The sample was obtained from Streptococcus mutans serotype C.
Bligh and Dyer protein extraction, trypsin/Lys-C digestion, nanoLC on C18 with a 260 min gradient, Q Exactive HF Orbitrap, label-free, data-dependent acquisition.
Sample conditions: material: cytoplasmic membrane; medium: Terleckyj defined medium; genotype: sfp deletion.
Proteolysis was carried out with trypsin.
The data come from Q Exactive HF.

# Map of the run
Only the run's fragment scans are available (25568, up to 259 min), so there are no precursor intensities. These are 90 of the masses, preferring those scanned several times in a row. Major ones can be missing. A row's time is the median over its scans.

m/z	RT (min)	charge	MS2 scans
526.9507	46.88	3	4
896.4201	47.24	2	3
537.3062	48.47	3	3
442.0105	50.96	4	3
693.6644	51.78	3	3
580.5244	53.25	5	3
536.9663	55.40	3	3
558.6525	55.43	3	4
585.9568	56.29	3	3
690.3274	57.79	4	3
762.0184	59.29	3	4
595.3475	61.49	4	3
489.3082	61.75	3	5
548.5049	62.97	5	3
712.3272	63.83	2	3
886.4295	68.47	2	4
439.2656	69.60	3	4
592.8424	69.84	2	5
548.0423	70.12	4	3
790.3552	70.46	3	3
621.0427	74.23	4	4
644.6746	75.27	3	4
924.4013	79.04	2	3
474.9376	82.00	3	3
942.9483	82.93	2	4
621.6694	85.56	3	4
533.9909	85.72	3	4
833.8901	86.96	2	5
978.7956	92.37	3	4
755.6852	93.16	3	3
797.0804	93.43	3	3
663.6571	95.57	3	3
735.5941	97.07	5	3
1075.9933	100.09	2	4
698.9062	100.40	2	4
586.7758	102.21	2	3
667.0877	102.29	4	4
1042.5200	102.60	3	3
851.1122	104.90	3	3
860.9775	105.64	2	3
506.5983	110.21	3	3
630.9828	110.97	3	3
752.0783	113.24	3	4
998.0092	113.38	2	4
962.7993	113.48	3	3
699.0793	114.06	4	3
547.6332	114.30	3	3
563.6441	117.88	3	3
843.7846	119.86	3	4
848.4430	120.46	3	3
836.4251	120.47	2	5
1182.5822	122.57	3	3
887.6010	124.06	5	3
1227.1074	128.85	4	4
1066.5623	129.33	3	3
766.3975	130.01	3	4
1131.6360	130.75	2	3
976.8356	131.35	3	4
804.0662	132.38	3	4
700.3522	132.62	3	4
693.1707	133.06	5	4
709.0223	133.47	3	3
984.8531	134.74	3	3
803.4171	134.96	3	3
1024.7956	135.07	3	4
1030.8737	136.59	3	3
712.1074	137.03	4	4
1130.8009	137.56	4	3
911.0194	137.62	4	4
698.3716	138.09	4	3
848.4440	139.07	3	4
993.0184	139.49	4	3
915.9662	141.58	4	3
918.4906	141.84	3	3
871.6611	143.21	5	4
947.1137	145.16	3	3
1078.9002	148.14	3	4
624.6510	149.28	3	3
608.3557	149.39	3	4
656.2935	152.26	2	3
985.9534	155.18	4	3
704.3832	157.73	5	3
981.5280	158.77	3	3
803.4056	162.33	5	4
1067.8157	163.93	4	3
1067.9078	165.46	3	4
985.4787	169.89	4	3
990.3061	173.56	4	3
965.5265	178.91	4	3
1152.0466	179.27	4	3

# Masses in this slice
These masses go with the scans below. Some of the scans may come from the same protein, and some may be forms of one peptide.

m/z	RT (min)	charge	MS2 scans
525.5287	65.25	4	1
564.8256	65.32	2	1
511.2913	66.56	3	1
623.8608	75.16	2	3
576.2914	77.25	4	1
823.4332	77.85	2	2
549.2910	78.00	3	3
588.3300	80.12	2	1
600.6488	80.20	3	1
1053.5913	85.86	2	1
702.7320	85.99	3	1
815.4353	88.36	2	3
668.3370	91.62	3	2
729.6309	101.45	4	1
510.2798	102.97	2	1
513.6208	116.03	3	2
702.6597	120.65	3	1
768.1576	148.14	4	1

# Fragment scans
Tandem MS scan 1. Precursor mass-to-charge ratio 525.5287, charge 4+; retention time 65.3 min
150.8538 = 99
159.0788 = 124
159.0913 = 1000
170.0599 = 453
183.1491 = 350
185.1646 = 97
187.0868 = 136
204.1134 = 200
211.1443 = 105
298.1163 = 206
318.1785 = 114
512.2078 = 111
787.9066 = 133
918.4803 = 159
Assigned peaks: 318.1785 y3+, 918.4803 y8+, 787.9066 y13++, 298.1163 b2-NH3+, 183.1491 internal PI-CO, 211.1443 internal PI, 159.0913 immonium W
Assignment: WQPINWDLKETELKNGK
Estimated probability: 60%

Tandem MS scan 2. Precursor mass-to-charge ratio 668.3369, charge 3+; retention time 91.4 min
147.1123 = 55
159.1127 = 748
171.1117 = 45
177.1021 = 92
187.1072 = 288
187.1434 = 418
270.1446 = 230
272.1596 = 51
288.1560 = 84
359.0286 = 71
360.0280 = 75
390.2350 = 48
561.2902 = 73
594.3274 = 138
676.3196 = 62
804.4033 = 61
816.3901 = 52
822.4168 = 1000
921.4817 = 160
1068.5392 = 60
Assigned peaks: 147.1123 y1+, 390.2350 y3+, 594.3274 y5+, 822.4168 y7+, 921.4817 y8+, 1068.5392 y9+, 187.1072 b2+, 288.1560 b3+, 804.4033 y7-H2O+, 270.1446 b3-H2O+, 816.3901 b8-H2O+, 159.1127 a2+, 171.1117 internal IG, 272.1596 internal TIG
Assignment: SVTIGFDNTFVPMGFKDK
Estimated probability: 90%

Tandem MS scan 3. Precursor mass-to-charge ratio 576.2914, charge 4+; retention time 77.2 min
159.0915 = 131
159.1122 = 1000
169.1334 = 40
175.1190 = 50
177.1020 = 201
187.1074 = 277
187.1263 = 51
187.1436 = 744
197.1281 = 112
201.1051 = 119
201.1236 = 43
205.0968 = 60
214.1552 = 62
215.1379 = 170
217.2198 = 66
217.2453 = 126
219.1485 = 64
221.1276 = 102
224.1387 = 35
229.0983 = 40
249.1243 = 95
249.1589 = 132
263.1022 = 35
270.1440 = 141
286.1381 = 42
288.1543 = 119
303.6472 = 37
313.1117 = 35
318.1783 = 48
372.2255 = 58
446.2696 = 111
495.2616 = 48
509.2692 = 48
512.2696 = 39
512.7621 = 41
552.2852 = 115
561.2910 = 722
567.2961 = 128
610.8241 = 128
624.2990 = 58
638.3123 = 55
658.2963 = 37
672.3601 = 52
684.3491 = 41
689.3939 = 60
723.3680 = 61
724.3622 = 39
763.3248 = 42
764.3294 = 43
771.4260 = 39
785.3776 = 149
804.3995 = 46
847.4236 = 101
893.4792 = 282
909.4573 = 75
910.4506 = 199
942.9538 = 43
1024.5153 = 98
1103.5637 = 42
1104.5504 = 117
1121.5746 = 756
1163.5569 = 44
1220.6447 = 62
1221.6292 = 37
Relative to scan 2, this peptide measures about 299.15 Da heavier. Recurring here: that scan's b2+ and b3+. Shifted by that mass: that scan's y1+ to 446.2696 (y4+ here), y3+ to 689.3939 (y6+ here), y5+ to 893.4792 (y8+ here), y7+ to 1121.5746 (y10+ here), y8+ to 1220.6447 (y11+ here).
Assigned peaks: 318.1783 y3+, 446.2696 y4+, 561.2910 y5+, 689.3939 y6+, 893.4792 y8+, 1024.5153 y9+, 512.7621 y9++, 1121.5746 y10+, 1220.6447 y11+, 610.8241 y11++, 684.3491 y12++, 187.1074 b2+, 288.1543 b3+, 672.3601 y6-NH3+, 1103.5637 y10-H2O+, 1104.5504 y10-NH3+, 552.2852 y10-H2O++, 942.9538 y17-NH3++, 270.1440 b3-H2O+, 1163.5569 b11-H2O+, 159.1122 a2+, 169.1334 internal VP-CO, 177.1020 internal GF-CO, 187.1436 internal TI-CO, 197.1281 internal VP, 201.1051 internal PM-CO, 201.1236 internal VT, 205.0968 internal GF, 215.1379 internal TI, 221.1276 internal TF-CO, 229.0983 internal PM, 249.1243 internal TF, 263.1022 internal FD, 372.2255 internal KDK
Assignment: SVTIGFDNTFVPMGFKDKNGK
Estimated probability: 99%

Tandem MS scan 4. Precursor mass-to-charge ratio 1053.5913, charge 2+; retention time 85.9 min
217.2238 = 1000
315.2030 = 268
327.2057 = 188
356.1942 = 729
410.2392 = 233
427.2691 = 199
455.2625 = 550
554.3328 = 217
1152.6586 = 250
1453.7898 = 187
Assigned peaks: 315.2030 y3+, 1152.6586 y12+, 1453.7898 y15+, 356.1942 b5+, 455.2625 b6+, 554.3328 b7+, 427.2691 a6+, 327.2057 internal GAVV
Assignment: VGAGAVVVSDVPADVTVVGVPAK
Estimated probability: 90%

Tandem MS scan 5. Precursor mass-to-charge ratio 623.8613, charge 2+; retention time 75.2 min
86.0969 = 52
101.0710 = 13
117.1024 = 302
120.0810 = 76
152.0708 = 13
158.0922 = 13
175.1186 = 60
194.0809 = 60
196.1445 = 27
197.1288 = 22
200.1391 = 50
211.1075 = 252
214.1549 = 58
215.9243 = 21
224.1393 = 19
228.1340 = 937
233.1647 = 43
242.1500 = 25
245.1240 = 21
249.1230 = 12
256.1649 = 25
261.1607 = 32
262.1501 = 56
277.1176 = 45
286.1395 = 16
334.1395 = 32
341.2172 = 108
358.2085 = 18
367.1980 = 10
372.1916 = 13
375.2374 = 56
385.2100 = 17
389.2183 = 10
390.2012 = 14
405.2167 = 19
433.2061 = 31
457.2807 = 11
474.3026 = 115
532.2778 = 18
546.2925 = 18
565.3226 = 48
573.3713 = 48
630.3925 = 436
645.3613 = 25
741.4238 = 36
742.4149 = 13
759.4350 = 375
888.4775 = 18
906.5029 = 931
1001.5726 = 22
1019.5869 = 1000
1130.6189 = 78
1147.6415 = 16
Assigned peaks: 175.1186 y1+, 262.1501 y2+, 375.2374 y3+, 474.3026 y4+, 573.3713 y5+, 630.3925 y6+, 759.4350 y7+, 906.5029 y8+, 1019.5869 y9+, 1147.6415 y10+, 228.1340 b2+, 341.2172 b3+, 158.0922 y1-NH3+, 245.1240 y2-NH3+, 358.2085 y3-NH3+, 457.2807 y4-NH3+, 741.4238 y7-H2O+, 742.4149 y7-NH3+, 1001.5726 y9-H2O+, 1130.6189 y10-NH3+, 565.3226 y10-H2O++, 211.1075 b2-NH3+, 200.1391 a2+, 214.1549 internal QI-CO, 233.1647 internal IF-CO, 242.1500 internal QI, 249.1230 internal FE-CO, 256.1649 internal GVV, 261.1607 internal IF, 277.1176 internal FE, 286.1395 internal EGV, 334.1395 internal FEG, 372.1916 internal IFE-H2O, 385.2100 internal EGVV, 389.2183 internal QIF, 390.2012 internal IFE, 433.2061 internal FEGV, 86.0969 immonium L/I, 101.0710 immonium Q, 120.0810 immonium F
Assignment: VQIFEGVVISR
Estimated probability: 99%

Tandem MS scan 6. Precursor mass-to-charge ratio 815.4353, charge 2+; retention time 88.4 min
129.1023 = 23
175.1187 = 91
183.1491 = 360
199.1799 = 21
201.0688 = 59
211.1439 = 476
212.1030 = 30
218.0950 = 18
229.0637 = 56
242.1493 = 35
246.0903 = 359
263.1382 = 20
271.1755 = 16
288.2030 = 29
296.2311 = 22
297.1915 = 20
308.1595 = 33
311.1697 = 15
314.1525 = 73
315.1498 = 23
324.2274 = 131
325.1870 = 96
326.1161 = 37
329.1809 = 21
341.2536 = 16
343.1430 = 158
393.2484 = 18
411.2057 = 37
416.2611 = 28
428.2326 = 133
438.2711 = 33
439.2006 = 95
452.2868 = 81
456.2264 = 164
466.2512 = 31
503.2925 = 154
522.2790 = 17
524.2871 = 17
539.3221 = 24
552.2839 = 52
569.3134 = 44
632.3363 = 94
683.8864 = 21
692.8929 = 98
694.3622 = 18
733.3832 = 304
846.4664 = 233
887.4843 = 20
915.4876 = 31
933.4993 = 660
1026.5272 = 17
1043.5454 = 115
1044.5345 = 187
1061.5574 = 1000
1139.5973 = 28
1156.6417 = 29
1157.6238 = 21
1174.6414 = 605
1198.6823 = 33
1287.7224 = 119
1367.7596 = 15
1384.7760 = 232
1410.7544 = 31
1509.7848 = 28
Assigned peaks: 175.1187 y1+, 288.2030 y2+, 416.2611 y3+, 503.2925 y4+, 632.3363 y5+, 733.3832 y6+, 846.4664 y7+, 933.4993 y8+, 1061.5574 y9+, 1174.6414 y10+, 1287.7224 y11+, 1384.7760 y12+, 692.8929 y12++, 246.0903 b2+, 343.1430 b3+, 456.2264 b4+, 569.3134 b5+, 271.1755 y2-NH3+, 915.4876 y8-H2O+, 1043.5454 y9-H2O+, 1044.5345 y9-NH3+, 522.2790 y9-H2O++, 1157.6238 y10-NH3+, 1367.7596 y12-NH3+, 683.8864 y12-H2O++, 229.0637 b2-NH3+, 326.1161 b3-NH3+, 439.2006 b4-NH3+, 552.2839 b5-NH3+, 218.0950 a2+, 315.1498 a3+, 428.2326 a4+, 183.1491 internal PL-CO, 211.1439 internal PL, 212.1030 internal NP, 242.1493 internal IQ, 311.1697 internal IQS-H2O, 324.2274 internal PLI, 325.1870 internal NPL, 329.1809 internal IQS, 438.2711 internal NPLI, 452.2868 internal PLIQ, 539.3221 internal PLIQS
Assignment: MNPLIQSLTESQLR
Estimated probability: 99%

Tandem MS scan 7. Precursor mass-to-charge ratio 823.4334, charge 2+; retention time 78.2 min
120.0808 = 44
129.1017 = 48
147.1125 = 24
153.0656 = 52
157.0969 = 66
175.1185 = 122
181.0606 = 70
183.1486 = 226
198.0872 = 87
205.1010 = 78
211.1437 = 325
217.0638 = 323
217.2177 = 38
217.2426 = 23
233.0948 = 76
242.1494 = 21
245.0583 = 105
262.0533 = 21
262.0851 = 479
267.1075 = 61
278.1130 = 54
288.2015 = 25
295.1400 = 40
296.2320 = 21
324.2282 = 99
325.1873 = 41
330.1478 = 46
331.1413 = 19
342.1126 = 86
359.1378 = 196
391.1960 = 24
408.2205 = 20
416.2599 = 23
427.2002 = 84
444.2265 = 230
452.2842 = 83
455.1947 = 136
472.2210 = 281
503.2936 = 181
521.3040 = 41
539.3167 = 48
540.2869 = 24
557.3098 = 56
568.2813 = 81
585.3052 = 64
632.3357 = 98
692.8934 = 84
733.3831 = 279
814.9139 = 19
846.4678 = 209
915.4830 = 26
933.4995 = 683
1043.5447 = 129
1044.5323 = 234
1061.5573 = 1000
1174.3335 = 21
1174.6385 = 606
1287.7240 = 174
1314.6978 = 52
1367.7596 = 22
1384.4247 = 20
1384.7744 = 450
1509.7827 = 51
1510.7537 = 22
Compared with scan 6, the neutral mass is about 16.00 Da heavier. The peaks in common include scan 6's y6+, y7+, y8+, y9+, y10+, y11+, y12+ and y12++. Shifted by that mass: scan 6's b2+ to 262.0851, b3+ to 359.1378, b4+ to 472.2210, b5+ to 585.3052.
Assigned peaks: 175.1185 y1+, 288.2015 y2+, 416.2599 y3+, 503.2936 y4+, 632.3357 y5+, 733.3831 y6+, 846.4678 y7+, 933.4995 y8+, 1061.5573 y9+, 1174.6385 y10+, 1287.7240 y11+, 1384.7744 y12+, 692.8934 y12++, 262.0851 b2+, 359.1378 b3+, 472.2210 b4+, 585.3052 b5+, 915.4830 y8-H2O+, 1043.5447 y9-H2O+, 1044.5323 y9-NH3+, 1367.7596 y12-NH3+, 198.0872 b2-CH4SO+, 245.0583 b2-NH3+, 295.1400 b3-CH4SO+, 342.1126 b3-NH3+, 408.2205 b4-CH4SO+, 455.1947 b4-NH3+, 521.3040 b5-CH4SO+, 568.2813 b5-NH3+, 331.1413 a3+, 444.2265 a4+, 557.3098 a5+, 814.9139 p-NH3++, 183.1486 internal PL-CO, 211.1437 internal PL, 242.1494 internal IQ, 324.2282 internal PLI, 325.1873 internal NPL, 452.2842 internal PLIQ, 539.3167 internal PLIQS
Assignment: M[Oxidation]NPLIQSLTESQLR
Estimated probability: 99%

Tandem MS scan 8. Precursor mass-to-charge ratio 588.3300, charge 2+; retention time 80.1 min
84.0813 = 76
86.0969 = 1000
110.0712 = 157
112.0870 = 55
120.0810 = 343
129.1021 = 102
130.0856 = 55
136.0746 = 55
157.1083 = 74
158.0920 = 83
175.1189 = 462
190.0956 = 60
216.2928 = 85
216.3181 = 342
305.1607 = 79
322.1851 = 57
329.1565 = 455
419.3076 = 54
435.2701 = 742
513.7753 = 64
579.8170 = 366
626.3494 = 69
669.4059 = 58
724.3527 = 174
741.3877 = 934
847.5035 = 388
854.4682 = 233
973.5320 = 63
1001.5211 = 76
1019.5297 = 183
Assigned peaks: 175.1189 y1+, 322.1851 y2+, 435.2701 y3+, 847.5035 y7+, 329.1565 b3+, 741.3877 b7+, 854.4682 b8+, 157.1083 y1-H2O+, 158.0920 y1-NH3+, 305.1607 y2-NH3+, 579.8170 p-NH3++, 86.0969 immonium L/I, 112.0870 immonium R-NH3, 120.0810 immonium F
Assignment: RGDILADLFR
Estimated probability: 90%

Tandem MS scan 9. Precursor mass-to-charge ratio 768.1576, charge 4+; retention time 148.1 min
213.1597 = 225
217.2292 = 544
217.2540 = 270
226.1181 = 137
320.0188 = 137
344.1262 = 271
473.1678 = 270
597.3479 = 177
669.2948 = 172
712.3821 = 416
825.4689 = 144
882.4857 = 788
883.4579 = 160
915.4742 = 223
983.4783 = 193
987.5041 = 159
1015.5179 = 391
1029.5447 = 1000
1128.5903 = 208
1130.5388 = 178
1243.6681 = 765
Assigned peaks: 597.3479 y4+, 712.3821 y5+, 825.4689 y6+, 882.4857 y7+, 1029.5447 y8+, 1243.6681 y10+, 1015.5179 b10+, 1128.5903 b11+, 883.4579 b9-H2O+, 344.1262 internal PMD, 473.1678 internal PMDE
Assignment: LAMTGAIKDNLLPMDEITIFGLDFFKR
Estimated probability: 90%

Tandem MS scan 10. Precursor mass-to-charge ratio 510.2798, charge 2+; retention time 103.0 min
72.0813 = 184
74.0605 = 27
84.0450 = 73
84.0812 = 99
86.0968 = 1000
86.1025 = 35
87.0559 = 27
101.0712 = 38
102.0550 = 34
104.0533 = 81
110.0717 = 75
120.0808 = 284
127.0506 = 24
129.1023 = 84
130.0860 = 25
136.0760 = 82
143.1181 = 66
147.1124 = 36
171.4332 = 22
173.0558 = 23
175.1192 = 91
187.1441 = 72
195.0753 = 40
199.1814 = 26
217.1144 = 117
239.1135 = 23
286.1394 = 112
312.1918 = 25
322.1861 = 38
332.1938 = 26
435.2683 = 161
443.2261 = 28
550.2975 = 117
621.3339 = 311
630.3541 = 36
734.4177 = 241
Relative to scan 8, this peptide measures about 156.10 Da lighter. The peaks in common include scan 8's y1+, y2+ and y3+. Moved by the same mass: scan 8's b3+ to 173.0558 (b2+ here).
Assigned peaks: 175.1192 y1+, 322.1861 y2+, 435.2683 y3+, 550.2975 y4+, 621.3339 y5+, 734.4177 y6+, 173.0558 b2+, 286.1394 b3+, 86.0968 immonium L/I, 120.0808 immonium F
Assignment: GDILADLFR
Estimated probability: 99%

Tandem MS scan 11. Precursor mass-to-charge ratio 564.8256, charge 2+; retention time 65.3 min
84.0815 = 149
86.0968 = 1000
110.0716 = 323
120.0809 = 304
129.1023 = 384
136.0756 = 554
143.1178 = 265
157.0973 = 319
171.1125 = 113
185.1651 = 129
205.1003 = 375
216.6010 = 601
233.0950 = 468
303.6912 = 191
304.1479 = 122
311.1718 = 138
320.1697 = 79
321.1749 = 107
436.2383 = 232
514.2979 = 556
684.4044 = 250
Assigned peaks: 514.2979 y5+, 684.4044 y7+, 233.0950 b2+, 129.1023 y1-H2O+, 205.1003 a2+, 311.1718 internal PNV, 84.0815 immonium K-NH3, 86.0968 immonium L/I
Assignment: TMIVGIPNVGK
Estimated probability: 90%

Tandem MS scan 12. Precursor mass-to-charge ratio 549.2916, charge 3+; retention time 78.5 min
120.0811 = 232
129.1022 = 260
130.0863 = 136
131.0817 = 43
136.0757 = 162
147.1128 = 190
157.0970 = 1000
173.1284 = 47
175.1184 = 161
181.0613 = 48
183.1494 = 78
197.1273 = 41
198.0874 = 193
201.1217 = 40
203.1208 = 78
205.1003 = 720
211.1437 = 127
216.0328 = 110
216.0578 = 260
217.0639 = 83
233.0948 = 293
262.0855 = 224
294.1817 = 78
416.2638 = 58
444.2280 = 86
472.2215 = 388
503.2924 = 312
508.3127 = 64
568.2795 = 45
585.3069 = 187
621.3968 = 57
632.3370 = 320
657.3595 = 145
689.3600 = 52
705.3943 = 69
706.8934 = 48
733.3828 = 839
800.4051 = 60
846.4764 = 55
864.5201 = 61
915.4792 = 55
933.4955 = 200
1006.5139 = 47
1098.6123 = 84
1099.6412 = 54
Same neutral mass as scan 7, at another charge and at about the same time. Shared peaks include scan 7's b5+, y1+, y3+, y4+, y5+, y6+, y7+ and y8+.
Assigned peaks: 175.1184 y1+, 416.2638 y3+, 503.2924 y4+, 632.3370 y5+, 733.3828 y6+, 846.4764 y7+, 933.4955 y8+, 262.0855 b2+, 472.2215 b4+, 585.3069 b5+, 800.4051 b7+, 915.4792 y8-H2O+, 198.0874 b2-CH4SO+, 568.2795 b5-NH3+, 444.2280 a4+
Assignment: M[Oxidation]NPLIQSLTESQLR
Estimated probability: 99%

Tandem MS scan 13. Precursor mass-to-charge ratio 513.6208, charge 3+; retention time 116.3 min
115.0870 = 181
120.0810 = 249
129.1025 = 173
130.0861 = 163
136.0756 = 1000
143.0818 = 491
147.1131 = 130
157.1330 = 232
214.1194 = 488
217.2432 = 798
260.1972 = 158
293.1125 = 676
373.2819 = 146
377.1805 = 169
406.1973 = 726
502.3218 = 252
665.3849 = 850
Assigned peaks: 147.1131 y1+, 260.1972 y2+, 373.2819 y3+, 502.3218 y4+, 665.3849 y5+, 143.0818 b2+, 214.1194 b3+, 129.1025 y1-H2O+, 130.0861 y1-NH3+, 115.0870 a2+, 293.1125 internal YE, 406.1973 internal IYE, 136.0756 immonium Y
Assignment: AAAIYAEAIYELIK
Estimated probability: 99%

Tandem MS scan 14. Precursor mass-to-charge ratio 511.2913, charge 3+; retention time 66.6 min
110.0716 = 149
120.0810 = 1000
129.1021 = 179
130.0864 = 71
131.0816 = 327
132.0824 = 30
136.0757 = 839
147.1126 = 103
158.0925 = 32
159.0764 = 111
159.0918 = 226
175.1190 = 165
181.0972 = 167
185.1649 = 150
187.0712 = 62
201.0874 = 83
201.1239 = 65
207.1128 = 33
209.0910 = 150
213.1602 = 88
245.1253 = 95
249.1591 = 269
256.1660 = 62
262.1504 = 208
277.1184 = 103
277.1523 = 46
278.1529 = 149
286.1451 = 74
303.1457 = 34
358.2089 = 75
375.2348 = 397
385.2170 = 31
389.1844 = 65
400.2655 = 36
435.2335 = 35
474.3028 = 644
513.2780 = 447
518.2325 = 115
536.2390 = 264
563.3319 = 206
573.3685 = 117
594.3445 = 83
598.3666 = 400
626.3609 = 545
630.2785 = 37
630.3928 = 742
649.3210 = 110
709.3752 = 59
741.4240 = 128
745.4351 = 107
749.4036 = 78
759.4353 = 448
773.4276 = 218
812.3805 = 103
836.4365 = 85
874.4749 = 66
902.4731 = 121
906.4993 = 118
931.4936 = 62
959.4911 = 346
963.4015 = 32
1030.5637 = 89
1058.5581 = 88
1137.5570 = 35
Relative to scan 5, the neutral mass is about 285.14 Da heavier. Shared peaks include that scan's y1+, y2+, y3+, y4+, y5+, y6+, y7+ and y8+. Moved by the same mass: scan 5's b2+ to 513.2780 (b4+ here), b3+ to 626.3609 (b5+ here).
Assigned peaks: 175.1190 y1+, 262.1504 y2+, 375.2348 y3+, 474.3028 y4+, 573.3685 y5+, 630.3928 y6+, 759.4353 y7+, 906.4993 y8+, 385.2170 b3+, 513.2780 b4+, 626.3609 b5+, 773.4276 b6+, 902.4731 b7+, 959.4911 b8+, 1058.5581 b9+, 158.0925 y1-NH3+, 245.1253 y2-NH3+, 358.2089 y3-NH3+, 741.4240 y7-H2O+, 598.3666 a5+, 745.4351 a6+, 874.4749 a7+, 931.4936 a8+, 1030.5637 a9+, 159.0764 internal EG-CO, 185.1649 internal VI-CO, 187.0712 internal EG, 201.1239 internal IS, 213.1602 internal VI, 256.1660 internal GVV, 277.1184 internal FE, 120.0810 immonium F
Assignment: ERVQIFEGVVISR
Estimated probability: 99%

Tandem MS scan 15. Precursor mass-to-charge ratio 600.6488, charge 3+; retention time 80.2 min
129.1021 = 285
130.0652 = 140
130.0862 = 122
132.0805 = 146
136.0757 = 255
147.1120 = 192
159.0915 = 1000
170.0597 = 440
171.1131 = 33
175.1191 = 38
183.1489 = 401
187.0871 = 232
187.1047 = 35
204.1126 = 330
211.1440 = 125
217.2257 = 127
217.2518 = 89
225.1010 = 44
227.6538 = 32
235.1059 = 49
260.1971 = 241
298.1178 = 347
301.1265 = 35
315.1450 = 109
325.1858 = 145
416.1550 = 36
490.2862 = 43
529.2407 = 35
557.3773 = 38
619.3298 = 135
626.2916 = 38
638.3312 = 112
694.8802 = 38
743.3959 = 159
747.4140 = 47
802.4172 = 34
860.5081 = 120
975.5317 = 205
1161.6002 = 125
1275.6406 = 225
Assigned peaks: 147.1120 y1+, 260.1971 y2+, 490.2862 y4+, 619.3298 y5+, 747.4140 y6+, 860.5081 y7+, 975.5317 y8+, 1161.6002 y9+, 1275.6406 y10+, 638.3312 y10++, 694.8802 y11++, 743.3959 y12++, 315.1450 b2+, 129.1021 y1-H2O+, 130.0862 y1-NH3+, 298.1178 b2-NH3+, 183.1489 internal PI-CO, 211.1440 internal PI, 301.1265 internal NW, 325.1858 internal PIN, 416.1550 internal NWD, 529.2407 internal INWD, 626.2916 internal PINWD, 159.0915 immonium W
Assignment: WQPINWDLKETELK
Estimated probability: 99%

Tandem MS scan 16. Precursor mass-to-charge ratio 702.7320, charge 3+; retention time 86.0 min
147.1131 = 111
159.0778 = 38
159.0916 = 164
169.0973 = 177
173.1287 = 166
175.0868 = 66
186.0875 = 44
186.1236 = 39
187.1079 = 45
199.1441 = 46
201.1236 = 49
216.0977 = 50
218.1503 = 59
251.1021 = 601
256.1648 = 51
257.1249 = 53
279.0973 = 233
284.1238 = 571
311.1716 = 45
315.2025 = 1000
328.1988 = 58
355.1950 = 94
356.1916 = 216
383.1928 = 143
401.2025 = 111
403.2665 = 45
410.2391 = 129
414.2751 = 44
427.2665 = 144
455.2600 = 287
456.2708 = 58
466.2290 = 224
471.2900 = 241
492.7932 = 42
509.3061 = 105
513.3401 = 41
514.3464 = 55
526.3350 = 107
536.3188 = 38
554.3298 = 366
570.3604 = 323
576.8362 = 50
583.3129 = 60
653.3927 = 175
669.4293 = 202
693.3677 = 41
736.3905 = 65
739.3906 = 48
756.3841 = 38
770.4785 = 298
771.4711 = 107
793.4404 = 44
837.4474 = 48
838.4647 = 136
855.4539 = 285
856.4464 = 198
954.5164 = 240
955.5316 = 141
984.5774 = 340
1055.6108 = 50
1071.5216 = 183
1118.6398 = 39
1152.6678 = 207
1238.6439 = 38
Same neutral mass as scan 4, in a different charge state and at about the same time. Shared peaks include that scan's b5+, b6+, b7+, y3+ and y12+.
Assigned peaks: 147.1131 y1+, 218.1503 y2+, 315.2025 y3+, 414.2751 y4+, 471.2900 y5+, 570.3604 y6+, 669.4293 y7+, 770.4785 y8+, 984.5774 y10+, 492.7932 y10++, 1055.6108 y11+, 1152.6678 y12+, 576.8362 y12++, 356.1916 b5+, 455.2600 b6+, 554.3298 b7+, 653.3927 b8+, 855.4539 b10+, 954.5164 b11+, 201.1236 y2-NH3+, 536.3188 b7-H2O+, 837.4474 b10-H2O+, 328.1988 a5+, 427.2665 a6+, 526.3350 a7+, 169.0973 internal PA, 186.0875 internal GAG, 187.1079 internal VS, 199.1441 internal VV, 256.1648 internal VVG, 257.1249 internal GAGA, 284.1238 internal PAD, 383.1928 internal DVPA, 401.2025 internal VVSD, 583.3129 internal PADVTV
Assignment: VGAGAVVVSDVPADVTVVGVPAK
Estimated probability: 99%

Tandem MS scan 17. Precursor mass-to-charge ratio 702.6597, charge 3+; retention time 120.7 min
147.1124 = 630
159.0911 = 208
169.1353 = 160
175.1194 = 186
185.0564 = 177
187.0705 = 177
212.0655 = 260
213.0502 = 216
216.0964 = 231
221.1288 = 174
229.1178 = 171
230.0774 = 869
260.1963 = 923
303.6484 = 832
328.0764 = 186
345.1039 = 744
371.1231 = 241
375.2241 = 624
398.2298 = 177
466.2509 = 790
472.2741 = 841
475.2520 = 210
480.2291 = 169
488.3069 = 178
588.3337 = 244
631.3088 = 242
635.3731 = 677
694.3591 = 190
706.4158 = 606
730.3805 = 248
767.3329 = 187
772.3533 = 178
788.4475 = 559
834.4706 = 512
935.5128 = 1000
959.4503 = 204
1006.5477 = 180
Assigned peaks: 147.1124 y1+, 260.1963 y2+, 375.2241 y3+, 488.3069 y4+, 635.3731 y5+, 706.4158 y6+, 834.4706 y7+, 935.5128 y8+, 230.0774 b2+, 345.1039 b3+, 212.0655 b2-H2O+, 213.0502 b2-NH3+, 328.0764 b3-NH3+, 187.0705 internal DA, 216.0964 internal SQ, 229.1178 internal ID
Assignment: DNDASQYETFTQAFIDLK
Estimated probability: 99%
Probable second peptide in the scan: M[Oxidation]LADLAVNDAAAFTVLADAAK/3 at m/z 703.03, with 475.2520 y5+, 588.3337 y6+, 631.3088 b6+, 730.3805 b7+, 788.4475 y8+, 959.4503 b9+

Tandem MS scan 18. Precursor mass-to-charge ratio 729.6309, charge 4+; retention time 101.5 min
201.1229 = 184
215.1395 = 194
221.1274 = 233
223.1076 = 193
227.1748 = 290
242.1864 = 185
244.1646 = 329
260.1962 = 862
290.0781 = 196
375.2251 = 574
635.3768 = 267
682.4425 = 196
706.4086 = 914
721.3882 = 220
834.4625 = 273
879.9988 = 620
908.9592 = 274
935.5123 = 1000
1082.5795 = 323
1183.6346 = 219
Relative to scan 17, the neutral mass is about 809.54 Da heavier. The peaks in common include scan 17's y2+, y3+, y5+, y6+, y7+ and y8+.
Assigned peaks: 260.1962 y2+, 375.2251 y3+, 635.3768 y5+, 706.4086 y6+, 834.4625 y7+, 935.5123 y8+, 1082.5795 y9+, 1183.6346 y10+, 227.1748 b2+, 682.4425 b6+, 242.1864 y2-H2O+, 908.9592 b16-NH3++
Assignment: ILKDIVKDNDASQYETFTQAFIDLK
Estimated probability: 90%

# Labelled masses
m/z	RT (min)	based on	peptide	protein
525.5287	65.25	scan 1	WQPINWDLKETELKNGK (uncertain)	ABC transporter, glutamine binding protein (Q8DTY4), if the peptide is right
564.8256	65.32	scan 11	TMIVGIPNVGK	Ribosome biogenesis GTPase A (Q8DUE2)
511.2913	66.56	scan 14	ERVQIFEGVVISR	rplS
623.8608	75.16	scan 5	VQIFEGVVISR	rplS
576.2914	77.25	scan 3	SVTIGFDNTFVPMGFKDKNGK	ABC transporter, glutamine binding protein (Q8DTY4)
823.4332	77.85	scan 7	M[Oxidation]NPLIQSLTESQLR	rplS
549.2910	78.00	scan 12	M[Oxidation]NPLIQSLTESQLR	rplS
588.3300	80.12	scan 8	RGDILADLFR	pepV
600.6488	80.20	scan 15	WQPINWDLKETELK	ABC transporter, glutamine binding protein (Q8DTY4)
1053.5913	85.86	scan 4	VGAGAVVVSDVPADVTVVGVPAK	cysE
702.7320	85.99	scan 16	VGAGAVVVSDVPADVTVVGVPAK	cysE
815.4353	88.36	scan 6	MNPLIQSLTESQLR	rplS
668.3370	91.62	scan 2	SVTIGFDNTFVPMGFKDK	ABC transporter, glutamine binding protein (Q8DTY4)
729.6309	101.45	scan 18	ILKDIVKDNDASQYETFTQAFIDLK	ABC transporter, glutamine binding protein (Q8DTY4)
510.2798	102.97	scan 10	GDILADLFR	pepV
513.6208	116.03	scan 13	AAAIYAEAIYELIK	pepV
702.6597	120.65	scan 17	DNDASQYETFTQAFIDLK	ABC transporter, glutamine binding protein (Q8DTY4)
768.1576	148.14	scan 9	LAMTGAIKDNLLPMDEITIFGLDFFKR	Ribosome biogenesis GTPase A (Q8DUE2)

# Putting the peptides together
- Scans 2, 3, 15, 17 and 18: 5 peptides of ABC transporter, glutamine binding protein (SMU_1177c, Q8DTY4). These scans cover residues 41-61, 83-96 and 167-191 of its 277 residues. Scan 1 may belong here too.
- Scans 5, 6, 7, 12 and 14: 3 peptides of Large ribosomal subunit protein bL19 (rplS, Q8DTP5). These scans cover residues 1-14 and 38-50 of its 115 residues.
- Scans 8, 10 and 13: 3 peptides of Dipeptidase (pepV, Q8DTT4). These scans cover residues 13-22 and 457-470 of its 470 residues.
- Scans 9 and 11: 2 peptides of Ribosome biogenesis GTPase A (SMU_993, Q8DUE2). These scans cover residues 124-134 and 190-216 of its 283 residues.